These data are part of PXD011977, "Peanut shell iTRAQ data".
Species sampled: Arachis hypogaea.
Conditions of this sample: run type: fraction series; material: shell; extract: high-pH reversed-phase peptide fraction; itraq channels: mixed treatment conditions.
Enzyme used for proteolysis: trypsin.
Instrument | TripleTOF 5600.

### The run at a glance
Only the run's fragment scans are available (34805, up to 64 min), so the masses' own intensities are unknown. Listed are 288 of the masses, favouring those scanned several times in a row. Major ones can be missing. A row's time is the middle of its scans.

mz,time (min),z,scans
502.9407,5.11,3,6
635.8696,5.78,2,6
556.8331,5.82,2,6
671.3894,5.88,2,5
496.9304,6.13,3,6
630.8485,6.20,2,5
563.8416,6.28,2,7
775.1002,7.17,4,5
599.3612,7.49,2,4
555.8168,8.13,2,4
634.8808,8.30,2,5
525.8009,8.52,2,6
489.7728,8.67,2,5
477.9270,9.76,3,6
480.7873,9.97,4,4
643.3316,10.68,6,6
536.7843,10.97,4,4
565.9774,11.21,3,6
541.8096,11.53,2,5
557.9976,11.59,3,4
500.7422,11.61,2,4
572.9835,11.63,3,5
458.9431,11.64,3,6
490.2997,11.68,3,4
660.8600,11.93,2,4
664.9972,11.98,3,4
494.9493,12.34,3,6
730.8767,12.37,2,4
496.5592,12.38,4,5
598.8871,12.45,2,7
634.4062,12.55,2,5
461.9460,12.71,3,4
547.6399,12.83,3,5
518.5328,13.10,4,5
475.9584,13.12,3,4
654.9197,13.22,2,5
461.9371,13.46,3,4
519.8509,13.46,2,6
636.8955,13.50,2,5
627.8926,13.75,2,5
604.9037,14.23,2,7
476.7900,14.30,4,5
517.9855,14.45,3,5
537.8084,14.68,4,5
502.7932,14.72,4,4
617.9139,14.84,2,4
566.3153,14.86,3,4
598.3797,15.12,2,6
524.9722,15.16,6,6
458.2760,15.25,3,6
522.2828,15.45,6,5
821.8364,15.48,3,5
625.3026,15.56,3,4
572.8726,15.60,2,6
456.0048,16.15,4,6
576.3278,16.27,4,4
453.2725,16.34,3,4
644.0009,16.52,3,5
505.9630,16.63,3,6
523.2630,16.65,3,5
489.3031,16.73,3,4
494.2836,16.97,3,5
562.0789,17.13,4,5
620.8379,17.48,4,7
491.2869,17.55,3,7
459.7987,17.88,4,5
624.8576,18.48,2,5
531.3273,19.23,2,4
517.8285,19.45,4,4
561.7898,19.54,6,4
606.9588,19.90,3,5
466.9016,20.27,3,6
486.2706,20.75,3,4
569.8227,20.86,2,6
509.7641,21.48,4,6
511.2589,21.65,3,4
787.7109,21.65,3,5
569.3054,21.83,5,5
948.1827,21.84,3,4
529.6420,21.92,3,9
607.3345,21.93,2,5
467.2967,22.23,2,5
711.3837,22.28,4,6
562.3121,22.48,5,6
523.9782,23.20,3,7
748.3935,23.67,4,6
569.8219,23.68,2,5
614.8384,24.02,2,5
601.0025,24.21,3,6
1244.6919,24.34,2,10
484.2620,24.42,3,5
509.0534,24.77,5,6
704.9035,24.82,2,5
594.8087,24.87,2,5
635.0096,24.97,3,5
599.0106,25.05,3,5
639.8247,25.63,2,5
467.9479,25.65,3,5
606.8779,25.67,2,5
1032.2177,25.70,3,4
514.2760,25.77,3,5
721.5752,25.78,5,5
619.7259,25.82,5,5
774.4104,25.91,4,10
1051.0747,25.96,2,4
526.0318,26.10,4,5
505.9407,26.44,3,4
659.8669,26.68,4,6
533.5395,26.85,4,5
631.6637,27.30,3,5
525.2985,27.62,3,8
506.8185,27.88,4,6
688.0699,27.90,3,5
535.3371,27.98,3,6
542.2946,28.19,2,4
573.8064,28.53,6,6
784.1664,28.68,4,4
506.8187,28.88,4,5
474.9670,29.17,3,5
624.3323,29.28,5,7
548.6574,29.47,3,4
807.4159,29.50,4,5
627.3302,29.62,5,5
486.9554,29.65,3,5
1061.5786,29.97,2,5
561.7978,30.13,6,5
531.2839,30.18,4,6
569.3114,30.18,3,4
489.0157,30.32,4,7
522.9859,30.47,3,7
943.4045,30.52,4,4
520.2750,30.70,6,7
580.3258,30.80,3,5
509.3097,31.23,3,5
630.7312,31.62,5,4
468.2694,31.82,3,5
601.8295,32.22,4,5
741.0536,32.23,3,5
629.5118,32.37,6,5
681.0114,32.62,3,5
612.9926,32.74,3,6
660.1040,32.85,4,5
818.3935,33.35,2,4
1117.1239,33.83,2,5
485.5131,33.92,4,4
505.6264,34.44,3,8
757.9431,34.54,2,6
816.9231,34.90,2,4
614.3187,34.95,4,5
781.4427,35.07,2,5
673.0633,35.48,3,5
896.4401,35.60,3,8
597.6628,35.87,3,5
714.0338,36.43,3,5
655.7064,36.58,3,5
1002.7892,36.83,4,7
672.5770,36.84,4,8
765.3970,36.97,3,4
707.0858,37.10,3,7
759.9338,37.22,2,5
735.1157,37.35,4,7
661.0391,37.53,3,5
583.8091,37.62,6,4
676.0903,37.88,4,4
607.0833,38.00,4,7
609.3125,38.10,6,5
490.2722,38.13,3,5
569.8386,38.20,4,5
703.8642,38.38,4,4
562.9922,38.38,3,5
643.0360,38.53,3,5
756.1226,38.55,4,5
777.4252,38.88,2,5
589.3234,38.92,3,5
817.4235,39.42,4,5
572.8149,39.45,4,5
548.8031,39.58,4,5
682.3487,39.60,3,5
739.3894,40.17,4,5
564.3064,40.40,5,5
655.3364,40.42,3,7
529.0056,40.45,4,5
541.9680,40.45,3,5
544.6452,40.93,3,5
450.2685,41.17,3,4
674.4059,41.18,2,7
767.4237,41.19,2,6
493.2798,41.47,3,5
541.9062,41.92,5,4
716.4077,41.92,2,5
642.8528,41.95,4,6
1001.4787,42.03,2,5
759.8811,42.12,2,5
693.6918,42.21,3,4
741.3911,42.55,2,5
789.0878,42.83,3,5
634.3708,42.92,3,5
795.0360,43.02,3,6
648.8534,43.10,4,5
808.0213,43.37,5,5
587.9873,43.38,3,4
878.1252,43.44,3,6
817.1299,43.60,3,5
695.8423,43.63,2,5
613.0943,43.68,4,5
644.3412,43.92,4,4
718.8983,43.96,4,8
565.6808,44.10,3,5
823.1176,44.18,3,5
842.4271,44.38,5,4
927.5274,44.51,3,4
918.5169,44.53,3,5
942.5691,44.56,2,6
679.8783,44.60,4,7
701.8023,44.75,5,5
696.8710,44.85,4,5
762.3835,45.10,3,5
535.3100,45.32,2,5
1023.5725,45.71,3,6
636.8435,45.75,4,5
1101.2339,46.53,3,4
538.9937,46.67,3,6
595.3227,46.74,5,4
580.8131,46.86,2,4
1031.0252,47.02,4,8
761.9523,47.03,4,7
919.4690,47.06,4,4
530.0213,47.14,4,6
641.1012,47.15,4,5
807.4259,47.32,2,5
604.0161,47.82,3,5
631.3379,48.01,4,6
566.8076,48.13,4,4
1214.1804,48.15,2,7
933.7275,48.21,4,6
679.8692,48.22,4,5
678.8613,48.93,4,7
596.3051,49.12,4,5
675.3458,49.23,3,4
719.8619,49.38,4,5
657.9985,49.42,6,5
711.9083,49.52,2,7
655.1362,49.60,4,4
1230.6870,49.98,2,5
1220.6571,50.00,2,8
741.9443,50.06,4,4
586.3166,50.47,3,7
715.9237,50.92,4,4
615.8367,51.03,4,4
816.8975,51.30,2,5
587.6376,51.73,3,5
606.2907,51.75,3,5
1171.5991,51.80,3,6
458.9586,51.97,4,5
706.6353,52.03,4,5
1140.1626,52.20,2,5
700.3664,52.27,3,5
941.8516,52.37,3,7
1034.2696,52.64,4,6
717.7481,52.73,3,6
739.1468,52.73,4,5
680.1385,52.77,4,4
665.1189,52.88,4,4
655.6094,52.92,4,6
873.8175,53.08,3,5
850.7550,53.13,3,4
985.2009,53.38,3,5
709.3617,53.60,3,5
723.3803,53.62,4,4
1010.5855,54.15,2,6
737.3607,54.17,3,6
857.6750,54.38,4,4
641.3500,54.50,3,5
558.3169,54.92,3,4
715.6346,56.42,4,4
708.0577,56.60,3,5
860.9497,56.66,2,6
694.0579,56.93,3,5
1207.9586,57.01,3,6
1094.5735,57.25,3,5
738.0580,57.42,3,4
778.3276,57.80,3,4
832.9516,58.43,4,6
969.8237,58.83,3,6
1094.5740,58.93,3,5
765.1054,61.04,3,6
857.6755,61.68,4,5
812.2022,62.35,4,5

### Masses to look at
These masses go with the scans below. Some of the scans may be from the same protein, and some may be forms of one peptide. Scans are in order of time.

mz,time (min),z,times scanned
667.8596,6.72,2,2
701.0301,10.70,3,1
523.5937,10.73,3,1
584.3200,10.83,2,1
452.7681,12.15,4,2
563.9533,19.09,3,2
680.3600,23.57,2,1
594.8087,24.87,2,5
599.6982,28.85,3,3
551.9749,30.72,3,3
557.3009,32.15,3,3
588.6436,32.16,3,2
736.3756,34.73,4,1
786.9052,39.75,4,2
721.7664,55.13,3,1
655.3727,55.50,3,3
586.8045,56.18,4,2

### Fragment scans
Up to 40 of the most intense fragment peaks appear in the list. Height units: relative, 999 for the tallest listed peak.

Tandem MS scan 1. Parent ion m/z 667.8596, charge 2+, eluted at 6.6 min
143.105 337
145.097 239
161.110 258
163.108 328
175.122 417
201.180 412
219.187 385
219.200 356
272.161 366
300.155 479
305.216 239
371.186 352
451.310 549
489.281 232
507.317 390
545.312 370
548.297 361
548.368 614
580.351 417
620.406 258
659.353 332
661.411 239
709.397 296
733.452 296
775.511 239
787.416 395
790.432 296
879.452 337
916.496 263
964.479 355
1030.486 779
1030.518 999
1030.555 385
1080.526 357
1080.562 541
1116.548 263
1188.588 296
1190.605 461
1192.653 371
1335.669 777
Candidate peptides:
1. [iTRAQ8plex]-NEIESSPVR 45%
2. something else 55%
Protein: RCC1-like domain-containing protein (Ahy_A08g037615, A0A445BRB1), if the peptide is right
Peak identities: 175.122: y1, 305.216: cleaved tag, 545.312: y5, 548.297: b2, 659.353: p-NH3^2, 787.416: y7, 790.432: b4, 964.479: b6

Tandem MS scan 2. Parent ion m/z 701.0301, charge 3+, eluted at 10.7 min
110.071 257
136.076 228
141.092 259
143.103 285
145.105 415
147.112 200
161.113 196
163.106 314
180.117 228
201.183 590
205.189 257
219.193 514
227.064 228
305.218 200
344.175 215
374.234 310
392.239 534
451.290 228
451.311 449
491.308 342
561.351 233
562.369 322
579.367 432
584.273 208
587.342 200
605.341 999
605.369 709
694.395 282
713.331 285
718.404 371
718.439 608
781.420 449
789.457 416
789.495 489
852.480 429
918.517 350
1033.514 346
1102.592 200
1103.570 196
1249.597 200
Candidate peptides:
1. [iTRAQ8plex]-SVNLAEDSEASDQK[iTRAQ8plex] 99%
Protein: Hcy-binding domain-containing protein (Ahy_A06g026462, A0A445CKI1)
Peak identities: 392.239: b1, 451.311: y1, 491.308: b2, 579.367: y2, 587.342: b3-H2O, 605.341: b3, 694.395: y3, 718.439: b4, 781.420: y4, 789.457: b5, 852.480: y5, 918.517: b6, 1033.514: b7, 1103.570: b8-NH3, 1249.597: b9

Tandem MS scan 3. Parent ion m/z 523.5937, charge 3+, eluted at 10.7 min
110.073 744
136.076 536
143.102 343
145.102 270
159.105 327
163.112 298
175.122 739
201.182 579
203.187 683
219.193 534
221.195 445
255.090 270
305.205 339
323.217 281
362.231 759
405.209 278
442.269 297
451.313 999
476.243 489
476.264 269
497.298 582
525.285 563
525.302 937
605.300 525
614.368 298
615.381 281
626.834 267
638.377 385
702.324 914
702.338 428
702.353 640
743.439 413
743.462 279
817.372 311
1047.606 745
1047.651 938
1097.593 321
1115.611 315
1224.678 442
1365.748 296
Candidate peptides:
1. [iTRAQ8plex]-GYLNDPEATER 99%
Protein: Protein kinase domain-containing protein (Ahy_B04g068938, A0A444ZBC2)
Peak identities: 136.076: imm. Y, 175.122: y1, 362.231: b1, 405.209: y3, 476.243: y4, 497.298: a2, 525.302: b2, 605.300: y5, 638.377: b3, 702.338: y6, 817.372: y7

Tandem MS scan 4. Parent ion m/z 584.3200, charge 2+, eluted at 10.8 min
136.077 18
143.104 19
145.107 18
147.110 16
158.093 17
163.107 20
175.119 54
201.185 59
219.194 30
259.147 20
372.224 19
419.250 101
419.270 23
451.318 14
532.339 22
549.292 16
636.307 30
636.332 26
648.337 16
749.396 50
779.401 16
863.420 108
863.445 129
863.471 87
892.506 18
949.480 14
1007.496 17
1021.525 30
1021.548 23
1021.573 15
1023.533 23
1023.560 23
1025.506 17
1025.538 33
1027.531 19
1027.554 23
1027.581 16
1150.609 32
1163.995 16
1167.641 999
Candidate peptides:
1. [iTRAQ8plex]-NISC[Carbamidomethyl]LTR 85%
2. something else 15%
Protein: malate dehydrogenase (Ahy_B09g097821, A0A444XPX7)
Peak identities: 158.093: y1-NH3, 175.119: y1, 372.224: y3-NH3, 532.339: b2, 636.307: y5, 749.396: y6, 779.401: b4, 1167.641: p

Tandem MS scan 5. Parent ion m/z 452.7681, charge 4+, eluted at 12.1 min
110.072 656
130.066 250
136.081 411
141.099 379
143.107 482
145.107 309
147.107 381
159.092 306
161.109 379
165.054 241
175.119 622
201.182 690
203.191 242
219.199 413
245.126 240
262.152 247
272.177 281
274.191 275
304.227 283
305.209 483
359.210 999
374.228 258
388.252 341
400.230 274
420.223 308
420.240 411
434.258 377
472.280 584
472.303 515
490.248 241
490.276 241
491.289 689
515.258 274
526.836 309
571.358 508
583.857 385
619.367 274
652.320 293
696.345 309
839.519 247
Candidate peptides:
1. [iTRAQ8plex]-K[iTRAQ8plex]LSDNAVLPSR 99%
Protein: Deoxyuridine 5'-triphosphate nucleotidohydrolase (Ahy_A07g032370, A0A445C6R4)
Peak identities: 175.119: y1, 245.126: y2-NH3, 262.152: y2, 359.210: y3, 472.280: y4, 526.836: b4^2, 571.358: y5, 583.857: b5^2, 619.367: b6^2

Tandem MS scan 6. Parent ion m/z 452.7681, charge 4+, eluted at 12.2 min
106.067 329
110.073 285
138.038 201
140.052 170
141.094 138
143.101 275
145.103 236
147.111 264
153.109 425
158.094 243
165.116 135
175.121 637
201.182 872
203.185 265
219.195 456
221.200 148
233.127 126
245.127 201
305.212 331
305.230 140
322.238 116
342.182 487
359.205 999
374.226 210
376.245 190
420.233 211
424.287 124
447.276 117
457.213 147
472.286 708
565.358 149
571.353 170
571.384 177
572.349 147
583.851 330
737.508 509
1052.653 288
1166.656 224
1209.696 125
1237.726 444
Same precursor as scan 5 and at about the same time. Recurring here: that scan's b5^2, y1, y3, y4 and y5.
Candidate peptides:
1. [iTRAQ8plex]-K[iTRAQ8plex]LSDNAVLPSR 99%
Protein: Deoxyuridine 5'-triphosphate nucleotidohydrolase (Ahy_A07g032370, A0A445C6R4)
Peak identities: 158.094: y1-NH3, 175.121: y1, 245.127: y2-NH3, 305.212: cleaved tag, 342.182: y3-NH3, 359.205: y3, 472.286: y4, 571.353: y5, 583.851: b5^2, 737.508: b1, 1052.653: b4, 1237.726: b6

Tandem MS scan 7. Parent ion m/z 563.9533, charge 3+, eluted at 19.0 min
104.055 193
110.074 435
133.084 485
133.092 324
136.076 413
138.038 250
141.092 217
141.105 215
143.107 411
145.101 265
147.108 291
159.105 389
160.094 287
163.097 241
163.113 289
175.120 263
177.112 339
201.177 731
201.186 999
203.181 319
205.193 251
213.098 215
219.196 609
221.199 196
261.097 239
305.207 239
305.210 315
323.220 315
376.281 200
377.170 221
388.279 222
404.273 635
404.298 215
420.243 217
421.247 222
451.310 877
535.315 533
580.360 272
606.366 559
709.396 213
Candidate peptides:
1. [iTRAQ8plex]-VMAMEEDEK[iTRAQ8plex] 95%
Protein: Exosome complex component CSL4 C-terminal domain-containing protein (Ahy_A09g043936, A0A445BJA9)
Peak identities: 104.055: imm. M, 305.210: cleaved tag, 376.281: a1, 404.273: b1, 451.310: y1, 535.315: b2, 580.360: y2, 606.366: b3

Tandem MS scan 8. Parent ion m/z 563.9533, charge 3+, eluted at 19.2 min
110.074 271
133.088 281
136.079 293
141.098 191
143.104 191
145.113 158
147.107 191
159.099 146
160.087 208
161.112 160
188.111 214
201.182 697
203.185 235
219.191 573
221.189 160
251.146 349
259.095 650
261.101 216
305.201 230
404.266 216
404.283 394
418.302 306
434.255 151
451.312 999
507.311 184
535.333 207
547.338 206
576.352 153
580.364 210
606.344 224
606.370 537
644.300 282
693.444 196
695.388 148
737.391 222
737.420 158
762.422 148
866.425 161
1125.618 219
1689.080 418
Same precursor as scan 7 and at about the same time. The peaks in common include scan 7's b1, b3, y1 and y2.
Candidate peptides:
1. [iTRAQ8plex]-VMAMEEDEK[iTRAQ8plex] 99%
Protein: Exosome complex component CSL4 C-terminal domain-containing protein (Ahy_A09g043936, A0A445BJA9)
Peak identities: 404.283: b1, 451.312: y1, 580.364: y2, 606.370: b3, 695.388: y3, 737.391: b4, 866.425: b5

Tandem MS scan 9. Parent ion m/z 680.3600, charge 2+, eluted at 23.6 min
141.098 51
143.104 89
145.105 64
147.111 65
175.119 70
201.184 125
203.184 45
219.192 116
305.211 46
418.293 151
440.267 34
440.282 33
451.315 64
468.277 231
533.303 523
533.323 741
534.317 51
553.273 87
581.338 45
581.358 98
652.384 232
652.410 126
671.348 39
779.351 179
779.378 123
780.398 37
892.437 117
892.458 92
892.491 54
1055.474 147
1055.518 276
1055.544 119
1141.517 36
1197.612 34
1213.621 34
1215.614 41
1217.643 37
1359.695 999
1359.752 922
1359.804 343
Candidate peptides:
1. [iTRAQ8plex]-YLPEGFSSR 70%
2. something else 30%
Protein: Glycosyltransferase (Ahy_B05g079421, A0A444Z9T1), if the peptide is right
Peak identities: 175.119: y1, 305.211: cleaved tag, 440.282: a1, 468.277: b1, 553.273: y5, 581.358: b2, 671.348: p-H2O^2, 779.378: y7, 892.458: y8

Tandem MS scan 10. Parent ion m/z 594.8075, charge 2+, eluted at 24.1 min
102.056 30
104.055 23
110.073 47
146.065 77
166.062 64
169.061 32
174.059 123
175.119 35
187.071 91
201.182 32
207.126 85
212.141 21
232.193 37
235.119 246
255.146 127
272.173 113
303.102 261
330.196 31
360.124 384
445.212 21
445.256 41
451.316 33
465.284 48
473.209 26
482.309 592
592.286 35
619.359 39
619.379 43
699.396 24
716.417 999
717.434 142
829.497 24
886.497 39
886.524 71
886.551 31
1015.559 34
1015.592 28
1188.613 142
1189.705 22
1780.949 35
Candidate peptides:
1. [Acetyl]-MEGIPHPLPR 99%
Protein: PHD finger protein ALFIN-LIKE (Ahy_B01g056254, A0A445AYD9)
Peak identities: 102.056: imm. E, 104.055: imm. M, 110.073: imm. H, 146.065: a1, 169.061: internal EG-H2O, 174.059: b1, 175.119: y1, 187.071: internal EG, 207.126: internal PH-CO, 235.119: internal PH, 255.146: y2-NH3, 272.173: y2, 303.102: b2, 360.124: b3, 445.212: a4, 445.256: internal IPHP, 465.284: y4-NH3, 473.209: b4, 482.309: y4, 619.359: y5, 699.396: y6-NH3, 716.417: y6, 829.497: y7, 886.524: y8, 1015.559: y9, 1188.613: p

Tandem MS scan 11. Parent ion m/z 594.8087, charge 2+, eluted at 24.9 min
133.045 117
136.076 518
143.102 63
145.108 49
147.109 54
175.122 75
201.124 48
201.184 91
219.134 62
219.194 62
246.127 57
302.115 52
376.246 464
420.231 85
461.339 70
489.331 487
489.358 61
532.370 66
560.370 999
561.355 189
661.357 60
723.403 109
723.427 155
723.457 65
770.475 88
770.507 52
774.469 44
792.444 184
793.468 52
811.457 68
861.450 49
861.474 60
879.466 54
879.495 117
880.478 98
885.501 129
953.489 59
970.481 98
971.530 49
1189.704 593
Candidate peptides:
1. [iTRAQ8plex]-ALAYSC[Carbamidomethyl]LS 95%
Protein: malate dehydrogenase (Ahy_B09g097821, A0A444XPX7)
Peak identities: 136.076: imm. Y, 201.124: y2-H2O, 219.134: y2, 376.246: b1, 461.339: a2, 489.331: b2, 532.370: a3, 560.370: b3, 723.427: b4, 792.444: b5-H2O, 970.481: b6

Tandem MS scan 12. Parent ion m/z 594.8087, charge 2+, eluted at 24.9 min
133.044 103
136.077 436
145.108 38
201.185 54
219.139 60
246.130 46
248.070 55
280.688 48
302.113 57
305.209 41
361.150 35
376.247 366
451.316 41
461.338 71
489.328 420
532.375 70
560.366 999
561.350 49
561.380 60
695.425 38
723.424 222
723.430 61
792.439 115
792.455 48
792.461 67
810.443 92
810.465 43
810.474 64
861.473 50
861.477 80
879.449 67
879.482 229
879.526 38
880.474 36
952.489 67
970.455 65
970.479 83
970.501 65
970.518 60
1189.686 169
Same precursor as scan 11 and at about the same time. Shared peaks include scan 11's b1, b2, b3, b4 and b6.
Candidate peptides:
1. [iTRAQ8plex]-ALAYSC[Carbamidomethyl]LS 98%
Protein: malate dehydrogenase (Ahy_B09g097821, A0A444XPX7)
Peak identities: 133.044: imm. C(cam), 136.077: imm. Y, 248.070: internal SC[Carbamidomethyl], 305.209: cleaved tag, 361.150: y3-H2O, 376.247: b1, 461.338: a2, 489.328: b2, 532.375: a3, 560.366: b3, 723.430: b4, 792.455: b5-H2O, 810.465: b5, 952.489: b6-H2O, 970.501: b6

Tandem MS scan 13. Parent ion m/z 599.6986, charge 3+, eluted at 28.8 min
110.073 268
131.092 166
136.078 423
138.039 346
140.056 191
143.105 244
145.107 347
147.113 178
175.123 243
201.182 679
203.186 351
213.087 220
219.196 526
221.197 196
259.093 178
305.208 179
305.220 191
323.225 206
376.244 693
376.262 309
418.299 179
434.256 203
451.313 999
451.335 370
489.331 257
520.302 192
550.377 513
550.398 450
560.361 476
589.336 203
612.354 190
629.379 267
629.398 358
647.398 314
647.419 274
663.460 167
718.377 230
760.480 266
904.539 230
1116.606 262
Candidate peptides:
1. [iTRAQ8plex]-AIASLSGETIVK[iTRAQ8plex] 99%
Protein: RCC1-like domain-containing protein (Ahy_A08g037615, A0A445BRB1)
Peak identities: 305.208: cleaved tag, 376.244: b1, 451.313: y1, 489.331: b2, 550.377: y2, 560.361: b3, 629.398: b4-H2O, 647.398: b4, 663.460: y3, 760.480: b5, 904.539: b7, 1116.606: b9-H2O

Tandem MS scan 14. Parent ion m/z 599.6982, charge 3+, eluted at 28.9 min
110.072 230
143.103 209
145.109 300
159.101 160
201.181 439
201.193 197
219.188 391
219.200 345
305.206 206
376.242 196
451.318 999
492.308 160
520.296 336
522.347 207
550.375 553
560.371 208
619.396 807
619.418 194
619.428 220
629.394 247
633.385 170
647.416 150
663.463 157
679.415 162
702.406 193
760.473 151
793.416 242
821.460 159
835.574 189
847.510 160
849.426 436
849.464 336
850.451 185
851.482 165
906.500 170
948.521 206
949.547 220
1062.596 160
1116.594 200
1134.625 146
Same precursor as scan 13 and at about the same time. Recurring here: scan 13's b1, b3, b5, y1, y2 and y3.
Candidate peptides:
1. [iTRAQ8plex]-AIASLSGETIVK[iTRAQ8plex] 90%
Protein: RCC1-like domain-containing protein (Ahy_A08g037615, A0A445BRB1)
Peak identities: 376.242: b1, 451.318: y1, 550.375: y2, 560.371: b3, 629.394: b4-H2O, 663.463: y3, 702.406: y11-H2O^2, 760.473: b5, 847.510: b6, 1116.594: b9-H2O, 1134.625: b9

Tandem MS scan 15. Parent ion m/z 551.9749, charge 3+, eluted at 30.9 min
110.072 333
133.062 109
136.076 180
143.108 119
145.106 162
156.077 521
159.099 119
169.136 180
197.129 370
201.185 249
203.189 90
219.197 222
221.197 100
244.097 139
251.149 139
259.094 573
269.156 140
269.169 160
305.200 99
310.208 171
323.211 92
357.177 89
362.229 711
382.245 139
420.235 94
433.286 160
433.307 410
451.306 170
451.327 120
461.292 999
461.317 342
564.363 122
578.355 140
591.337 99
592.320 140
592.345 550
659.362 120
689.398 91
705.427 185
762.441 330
Candidate peptides:
1. [iTRAQ8plex]-GVMLGADQPVILH 99%
Protein: malate dehydrogenase (Ahy_B09g097821, A0A444XPX7)
Peak identities: 110.072: imm. H, 156.077: y1, 251.149: y2-H2O, 269.156: y2, 310.208: internal PVI, 357.177: internal LGAD, 362.229: b1, 382.245: y3, 433.307: a2, 461.292: b2, 578.355: y5, 592.345: b3, 689.398: y6-NH3, 705.427: b4, 762.441: b5

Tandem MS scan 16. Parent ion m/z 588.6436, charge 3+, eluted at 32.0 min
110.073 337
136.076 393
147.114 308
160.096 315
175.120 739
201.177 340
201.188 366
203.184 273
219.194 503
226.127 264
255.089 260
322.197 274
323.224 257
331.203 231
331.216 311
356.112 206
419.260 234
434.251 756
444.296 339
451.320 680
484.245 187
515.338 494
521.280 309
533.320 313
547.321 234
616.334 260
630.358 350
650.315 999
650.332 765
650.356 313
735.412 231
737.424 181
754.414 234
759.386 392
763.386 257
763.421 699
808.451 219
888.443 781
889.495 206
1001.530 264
Candidate peptides:
1. [iTRAQ8plex]-ESELIEEDALGVR 99%
Protein: isopentenyl-diphosphate Delta-isomerase (Ahy_B04g073671, A0A444ZR15)
Peak identities: 175.120: y1, 331.203: y3, 434.251: b1, 444.296: y4, 515.338: y5, 521.280: b2, 630.358: y6, 650.332: b3, 759.386: y7, 763.421: b4, 888.443: y8, 1001.530: y9

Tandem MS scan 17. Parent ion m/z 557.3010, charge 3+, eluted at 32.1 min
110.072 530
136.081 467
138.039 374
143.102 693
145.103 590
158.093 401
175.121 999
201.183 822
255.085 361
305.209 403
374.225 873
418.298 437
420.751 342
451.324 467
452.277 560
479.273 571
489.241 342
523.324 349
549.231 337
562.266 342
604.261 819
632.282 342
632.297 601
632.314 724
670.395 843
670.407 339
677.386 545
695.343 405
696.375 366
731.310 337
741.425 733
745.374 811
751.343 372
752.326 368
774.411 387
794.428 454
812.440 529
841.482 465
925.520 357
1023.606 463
Candidate peptides:
1. [iTRAQ8plex]-SSFSVIIGGDEVR 90%
Protein: riboflavin kinase (Ahy_A03g011695, A0A445DRG8)
Peak identities: 158.093: y1-NH3, 175.121: y1, 305.209: cleaved tag, 479.273: b2, 632.297: y6, 745.374: y7, 794.428: b5-H2O, 812.440: b5, 925.520: b6

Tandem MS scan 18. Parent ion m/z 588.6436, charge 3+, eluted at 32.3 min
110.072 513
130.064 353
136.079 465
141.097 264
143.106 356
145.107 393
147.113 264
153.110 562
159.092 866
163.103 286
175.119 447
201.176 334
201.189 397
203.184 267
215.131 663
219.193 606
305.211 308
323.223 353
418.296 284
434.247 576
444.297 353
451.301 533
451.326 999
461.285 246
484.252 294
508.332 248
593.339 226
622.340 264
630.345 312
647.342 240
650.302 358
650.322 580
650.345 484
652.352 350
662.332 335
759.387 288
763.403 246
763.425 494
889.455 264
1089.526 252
Same precursor as scan 16 and at about the same time. The peaks in common include that scan's b1, b3, b4, y1, y4, y6 and y7.
Candidate peptides:
1. [iTRAQ8plex]-ESELIEEDALGVR 99%
Protein: isopentenyl-diphosphate Delta-isomerase (Ahy_B04g073671, A0A444ZR15)
Peak identities: 175.119: y1, 305.211: cleaved tag, 434.247: b1, 444.297: y4, 622.340: y11^2, 630.345: y6, 650.322: b3, 759.387: y7, 763.425: b4

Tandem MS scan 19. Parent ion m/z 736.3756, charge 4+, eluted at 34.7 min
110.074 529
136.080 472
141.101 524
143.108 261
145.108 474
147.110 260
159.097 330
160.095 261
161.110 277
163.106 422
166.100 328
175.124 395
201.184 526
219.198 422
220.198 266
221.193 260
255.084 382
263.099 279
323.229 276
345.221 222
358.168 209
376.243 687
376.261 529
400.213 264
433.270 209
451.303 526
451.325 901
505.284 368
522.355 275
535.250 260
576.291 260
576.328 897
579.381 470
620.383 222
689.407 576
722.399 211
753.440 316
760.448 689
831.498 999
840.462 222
Candidate peptides: unidentified

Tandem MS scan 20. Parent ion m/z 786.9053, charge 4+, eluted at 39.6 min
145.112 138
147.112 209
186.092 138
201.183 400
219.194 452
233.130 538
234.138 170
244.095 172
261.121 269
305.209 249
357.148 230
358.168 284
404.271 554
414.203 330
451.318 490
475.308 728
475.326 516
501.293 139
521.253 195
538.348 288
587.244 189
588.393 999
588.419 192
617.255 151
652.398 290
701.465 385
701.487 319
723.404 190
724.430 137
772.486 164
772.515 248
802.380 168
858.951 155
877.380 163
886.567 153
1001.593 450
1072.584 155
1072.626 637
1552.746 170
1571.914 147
Candidate peptides:
1. [iTRAQ8plex]-VAILANDAPYPYPSGDMVNEANSK[iTRAQ8plex] 90%
Protein: Multicopper oxidase (Ahy_B09g099950, A0A444XV81)
Peak identities: 451.318: y1, 475.326: b2, 538.348: y2, 588.393: b3, 617.255: internal PYPSGD, 652.398: y3, 701.487: b4, 772.515: b5, 886.567: b6, 1001.593: b7, 1072.626: b8, 1552.746: y12

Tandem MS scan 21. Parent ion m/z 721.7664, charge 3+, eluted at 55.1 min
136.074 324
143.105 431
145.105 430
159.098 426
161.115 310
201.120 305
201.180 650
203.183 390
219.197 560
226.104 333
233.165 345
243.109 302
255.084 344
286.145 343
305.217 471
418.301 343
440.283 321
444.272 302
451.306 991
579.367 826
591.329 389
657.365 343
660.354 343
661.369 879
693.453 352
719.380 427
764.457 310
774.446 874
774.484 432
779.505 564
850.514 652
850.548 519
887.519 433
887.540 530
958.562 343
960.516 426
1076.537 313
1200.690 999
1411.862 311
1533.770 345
Candidate peptides:
1. [iTRAQ8plex]-GIGEILANQLASLGAK[iTRAQ8plex] 90%
Protein: Ketoreductase domain-containing protein (Ahy_B04g073640, A0A444ZR16)
Peak identities: 451.306: y1, 579.367: y3, 661.369: b4, 774.446: b5, 779.505: y5, 850.514: y6, 887.540: b6, 958.562: b7, 1200.690: b9

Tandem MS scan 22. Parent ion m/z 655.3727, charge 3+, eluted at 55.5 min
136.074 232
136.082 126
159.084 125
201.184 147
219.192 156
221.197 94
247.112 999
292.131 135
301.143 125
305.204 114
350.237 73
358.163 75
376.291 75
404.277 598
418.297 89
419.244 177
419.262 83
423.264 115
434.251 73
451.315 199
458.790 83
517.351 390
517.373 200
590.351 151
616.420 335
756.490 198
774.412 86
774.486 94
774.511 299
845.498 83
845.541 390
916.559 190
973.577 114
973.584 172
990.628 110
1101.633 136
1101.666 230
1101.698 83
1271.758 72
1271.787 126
Candidate peptides:
1. [iTRAQ8plex]-VLVTGAAGQIGYALVPM 99%
Protein: malate dehydrogenase (Ahy_B09g097821, A0A444XPX7)
Peak identities: 136.074: imm. Y, 247.112: y2, 292.131: internal GYA, 376.291: a1, 404.277: b1, 517.373: b2, 756.490: b5-H2O, 774.511: b5, 845.541: b6, 916.559: b7, 973.584: b8, 1101.666: b9, 1271.758: b11

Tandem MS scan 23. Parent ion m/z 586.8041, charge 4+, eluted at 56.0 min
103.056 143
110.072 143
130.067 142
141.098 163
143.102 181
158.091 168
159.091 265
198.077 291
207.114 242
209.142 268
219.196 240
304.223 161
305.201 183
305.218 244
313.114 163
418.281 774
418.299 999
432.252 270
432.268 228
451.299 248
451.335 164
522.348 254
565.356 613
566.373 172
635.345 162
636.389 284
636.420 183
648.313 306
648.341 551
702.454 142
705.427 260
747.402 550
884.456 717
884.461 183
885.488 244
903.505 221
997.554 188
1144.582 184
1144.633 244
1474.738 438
Candidate peptides:
1. [iTRAQ8plex]-IFASFNDTFIHVTDLSGR 99%
Protein: 40S ribosomal protein S14 (Ahy_B03g062102, A0A444ZT52)
Peak identities: 110.072: imm. H, 158.091: y1-NH3, 418.299: b1, 432.252: y4, 565.356: b2, 648.341: y6, 705.427: b4-H2O, 747.402: y7, 884.456: y8, 997.554: y9, 1144.633: y10, 1474.738: y13

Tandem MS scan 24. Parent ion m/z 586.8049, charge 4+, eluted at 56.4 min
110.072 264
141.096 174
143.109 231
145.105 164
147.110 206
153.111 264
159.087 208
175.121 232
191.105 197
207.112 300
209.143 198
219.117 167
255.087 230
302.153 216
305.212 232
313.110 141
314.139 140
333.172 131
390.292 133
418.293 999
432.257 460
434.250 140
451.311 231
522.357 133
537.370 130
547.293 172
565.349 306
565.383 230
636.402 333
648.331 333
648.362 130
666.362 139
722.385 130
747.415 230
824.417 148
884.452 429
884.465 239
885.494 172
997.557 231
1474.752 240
The same precursor as scan 23 and at about the same time. Recurring here: scan 23's b1, y4, y6, y7, y8, y9 and y13.
Candidate peptides:
1. [iTRAQ8plex]-IFASFNDTFIHVTDLSGR 99%
Protein: 40S ribosomal protein S14 (Ahy_B03g062102, A0A444ZT52)
Peak identities: 110.072: imm. H, 175.121: y1, 302.153: y3-NH3, 418.293: b1, 432.257: y4, 537.370: a2, 547.293: y5, 636.402: b3, 648.331: y6, 747.415: y7, 884.465: y8, 997.557: y9, 1474.752: y13

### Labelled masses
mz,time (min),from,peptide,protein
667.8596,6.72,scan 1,[iTRAQ8plex]-NEIESSPVR (only a guess),"RCC1-like domain-containing protein (A0A445BRB1), if the peptide is right"
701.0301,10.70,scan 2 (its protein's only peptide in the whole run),[iTRAQ8plex]-SVNLAEDSEASDQK[iTRAQ8plex],Hcy-binding domain-containing protein (A0A445CKI1) (rests on one peptide)
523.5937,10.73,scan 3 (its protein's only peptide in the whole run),[iTRAQ8plex]-GYLNDPEATER,Protein kinase domain-containing protein (A0A444ZBC2) (rests on one peptide)
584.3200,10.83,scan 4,[iTRAQ8plex]-NISC[Carbamidomethyl]LTR,malate dehydrogenase (A0A444XPX7)
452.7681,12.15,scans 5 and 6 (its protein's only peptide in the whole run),[iTRAQ8plex]-K[iTRAQ8plex]LSDNAVLPSR,Deoxyuridine 5'-triphosphate nucleotidohydrolase (A0A445C6R4) (rests on one peptide)
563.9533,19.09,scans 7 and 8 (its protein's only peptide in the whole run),[iTRAQ8plex]-VMAMEEDEK[iTRAQ8plex],Exosome complex component CSL4 C-terminal domain-containing protein (A0A445BJA9) (rests on one peptide)
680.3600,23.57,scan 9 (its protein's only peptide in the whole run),[iTRAQ8plex]-YLPEGFSSR (uncertain),"Glycosyltransferase (A0A444Z9T1), if the peptide is right (rests on one peptide)"
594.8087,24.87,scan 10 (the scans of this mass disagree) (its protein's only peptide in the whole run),[Acetyl]-MEGIPHPLPR,PHD finger protein ALFIN-LIKE (A0A445AYD9) (rests on one peptide)
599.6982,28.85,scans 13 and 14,[iTRAQ8plex]-AIASLSGETIVK[iTRAQ8plex],RCC1-like domain-containing protein (A0A445BRB1)
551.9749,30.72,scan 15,[iTRAQ8plex]-GVMLGADQPVILH,malate dehydrogenase (A0A444XPX7)
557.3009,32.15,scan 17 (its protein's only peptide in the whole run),[iTRAQ8plex]-SSFSVIIGGDEVR,riboflavin kinase (A0A445DRG8) (rests on one peptide)
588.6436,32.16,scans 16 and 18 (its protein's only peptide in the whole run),[iTRAQ8plex]-ESELIEEDALGVR,isopentenyl-diphosphate Delta-isomerase (A0A444ZR15) (rests on one peptide)
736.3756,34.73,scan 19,not assigned,-
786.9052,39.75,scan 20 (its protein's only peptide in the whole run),[iTRAQ8plex]-VAILANDAPYPYPSGDMVNEANSK[iTRAQ8plex],Multicopper oxidase (A0A444XV81) (rests on one peptide)
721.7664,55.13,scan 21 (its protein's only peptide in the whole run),[iTRAQ8plex]-GIGEILANQLASLGAK[iTRAQ8plex],Ketoreductase domain-containing protein (A0A444ZR16) (rests on one peptide)
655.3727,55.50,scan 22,[iTRAQ8plex]-VLVTGAAGQIGYALVPM,malate dehydrogenase (A0A444XPX7)
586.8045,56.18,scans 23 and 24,[iTRAQ8plex]-IFASFNDTFIHVTDLSGR,40S ribosomal protein S14 (A0A444ZT52)

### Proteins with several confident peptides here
- Scans 4, 11, 12, 15 and 22: 4 peptides of malate dehydrogenase (Ahy_B09g097821, A0A444XPX7). These scans cover residues 8-24, 28-40, 152-158 and 413-420 of its 420 residues.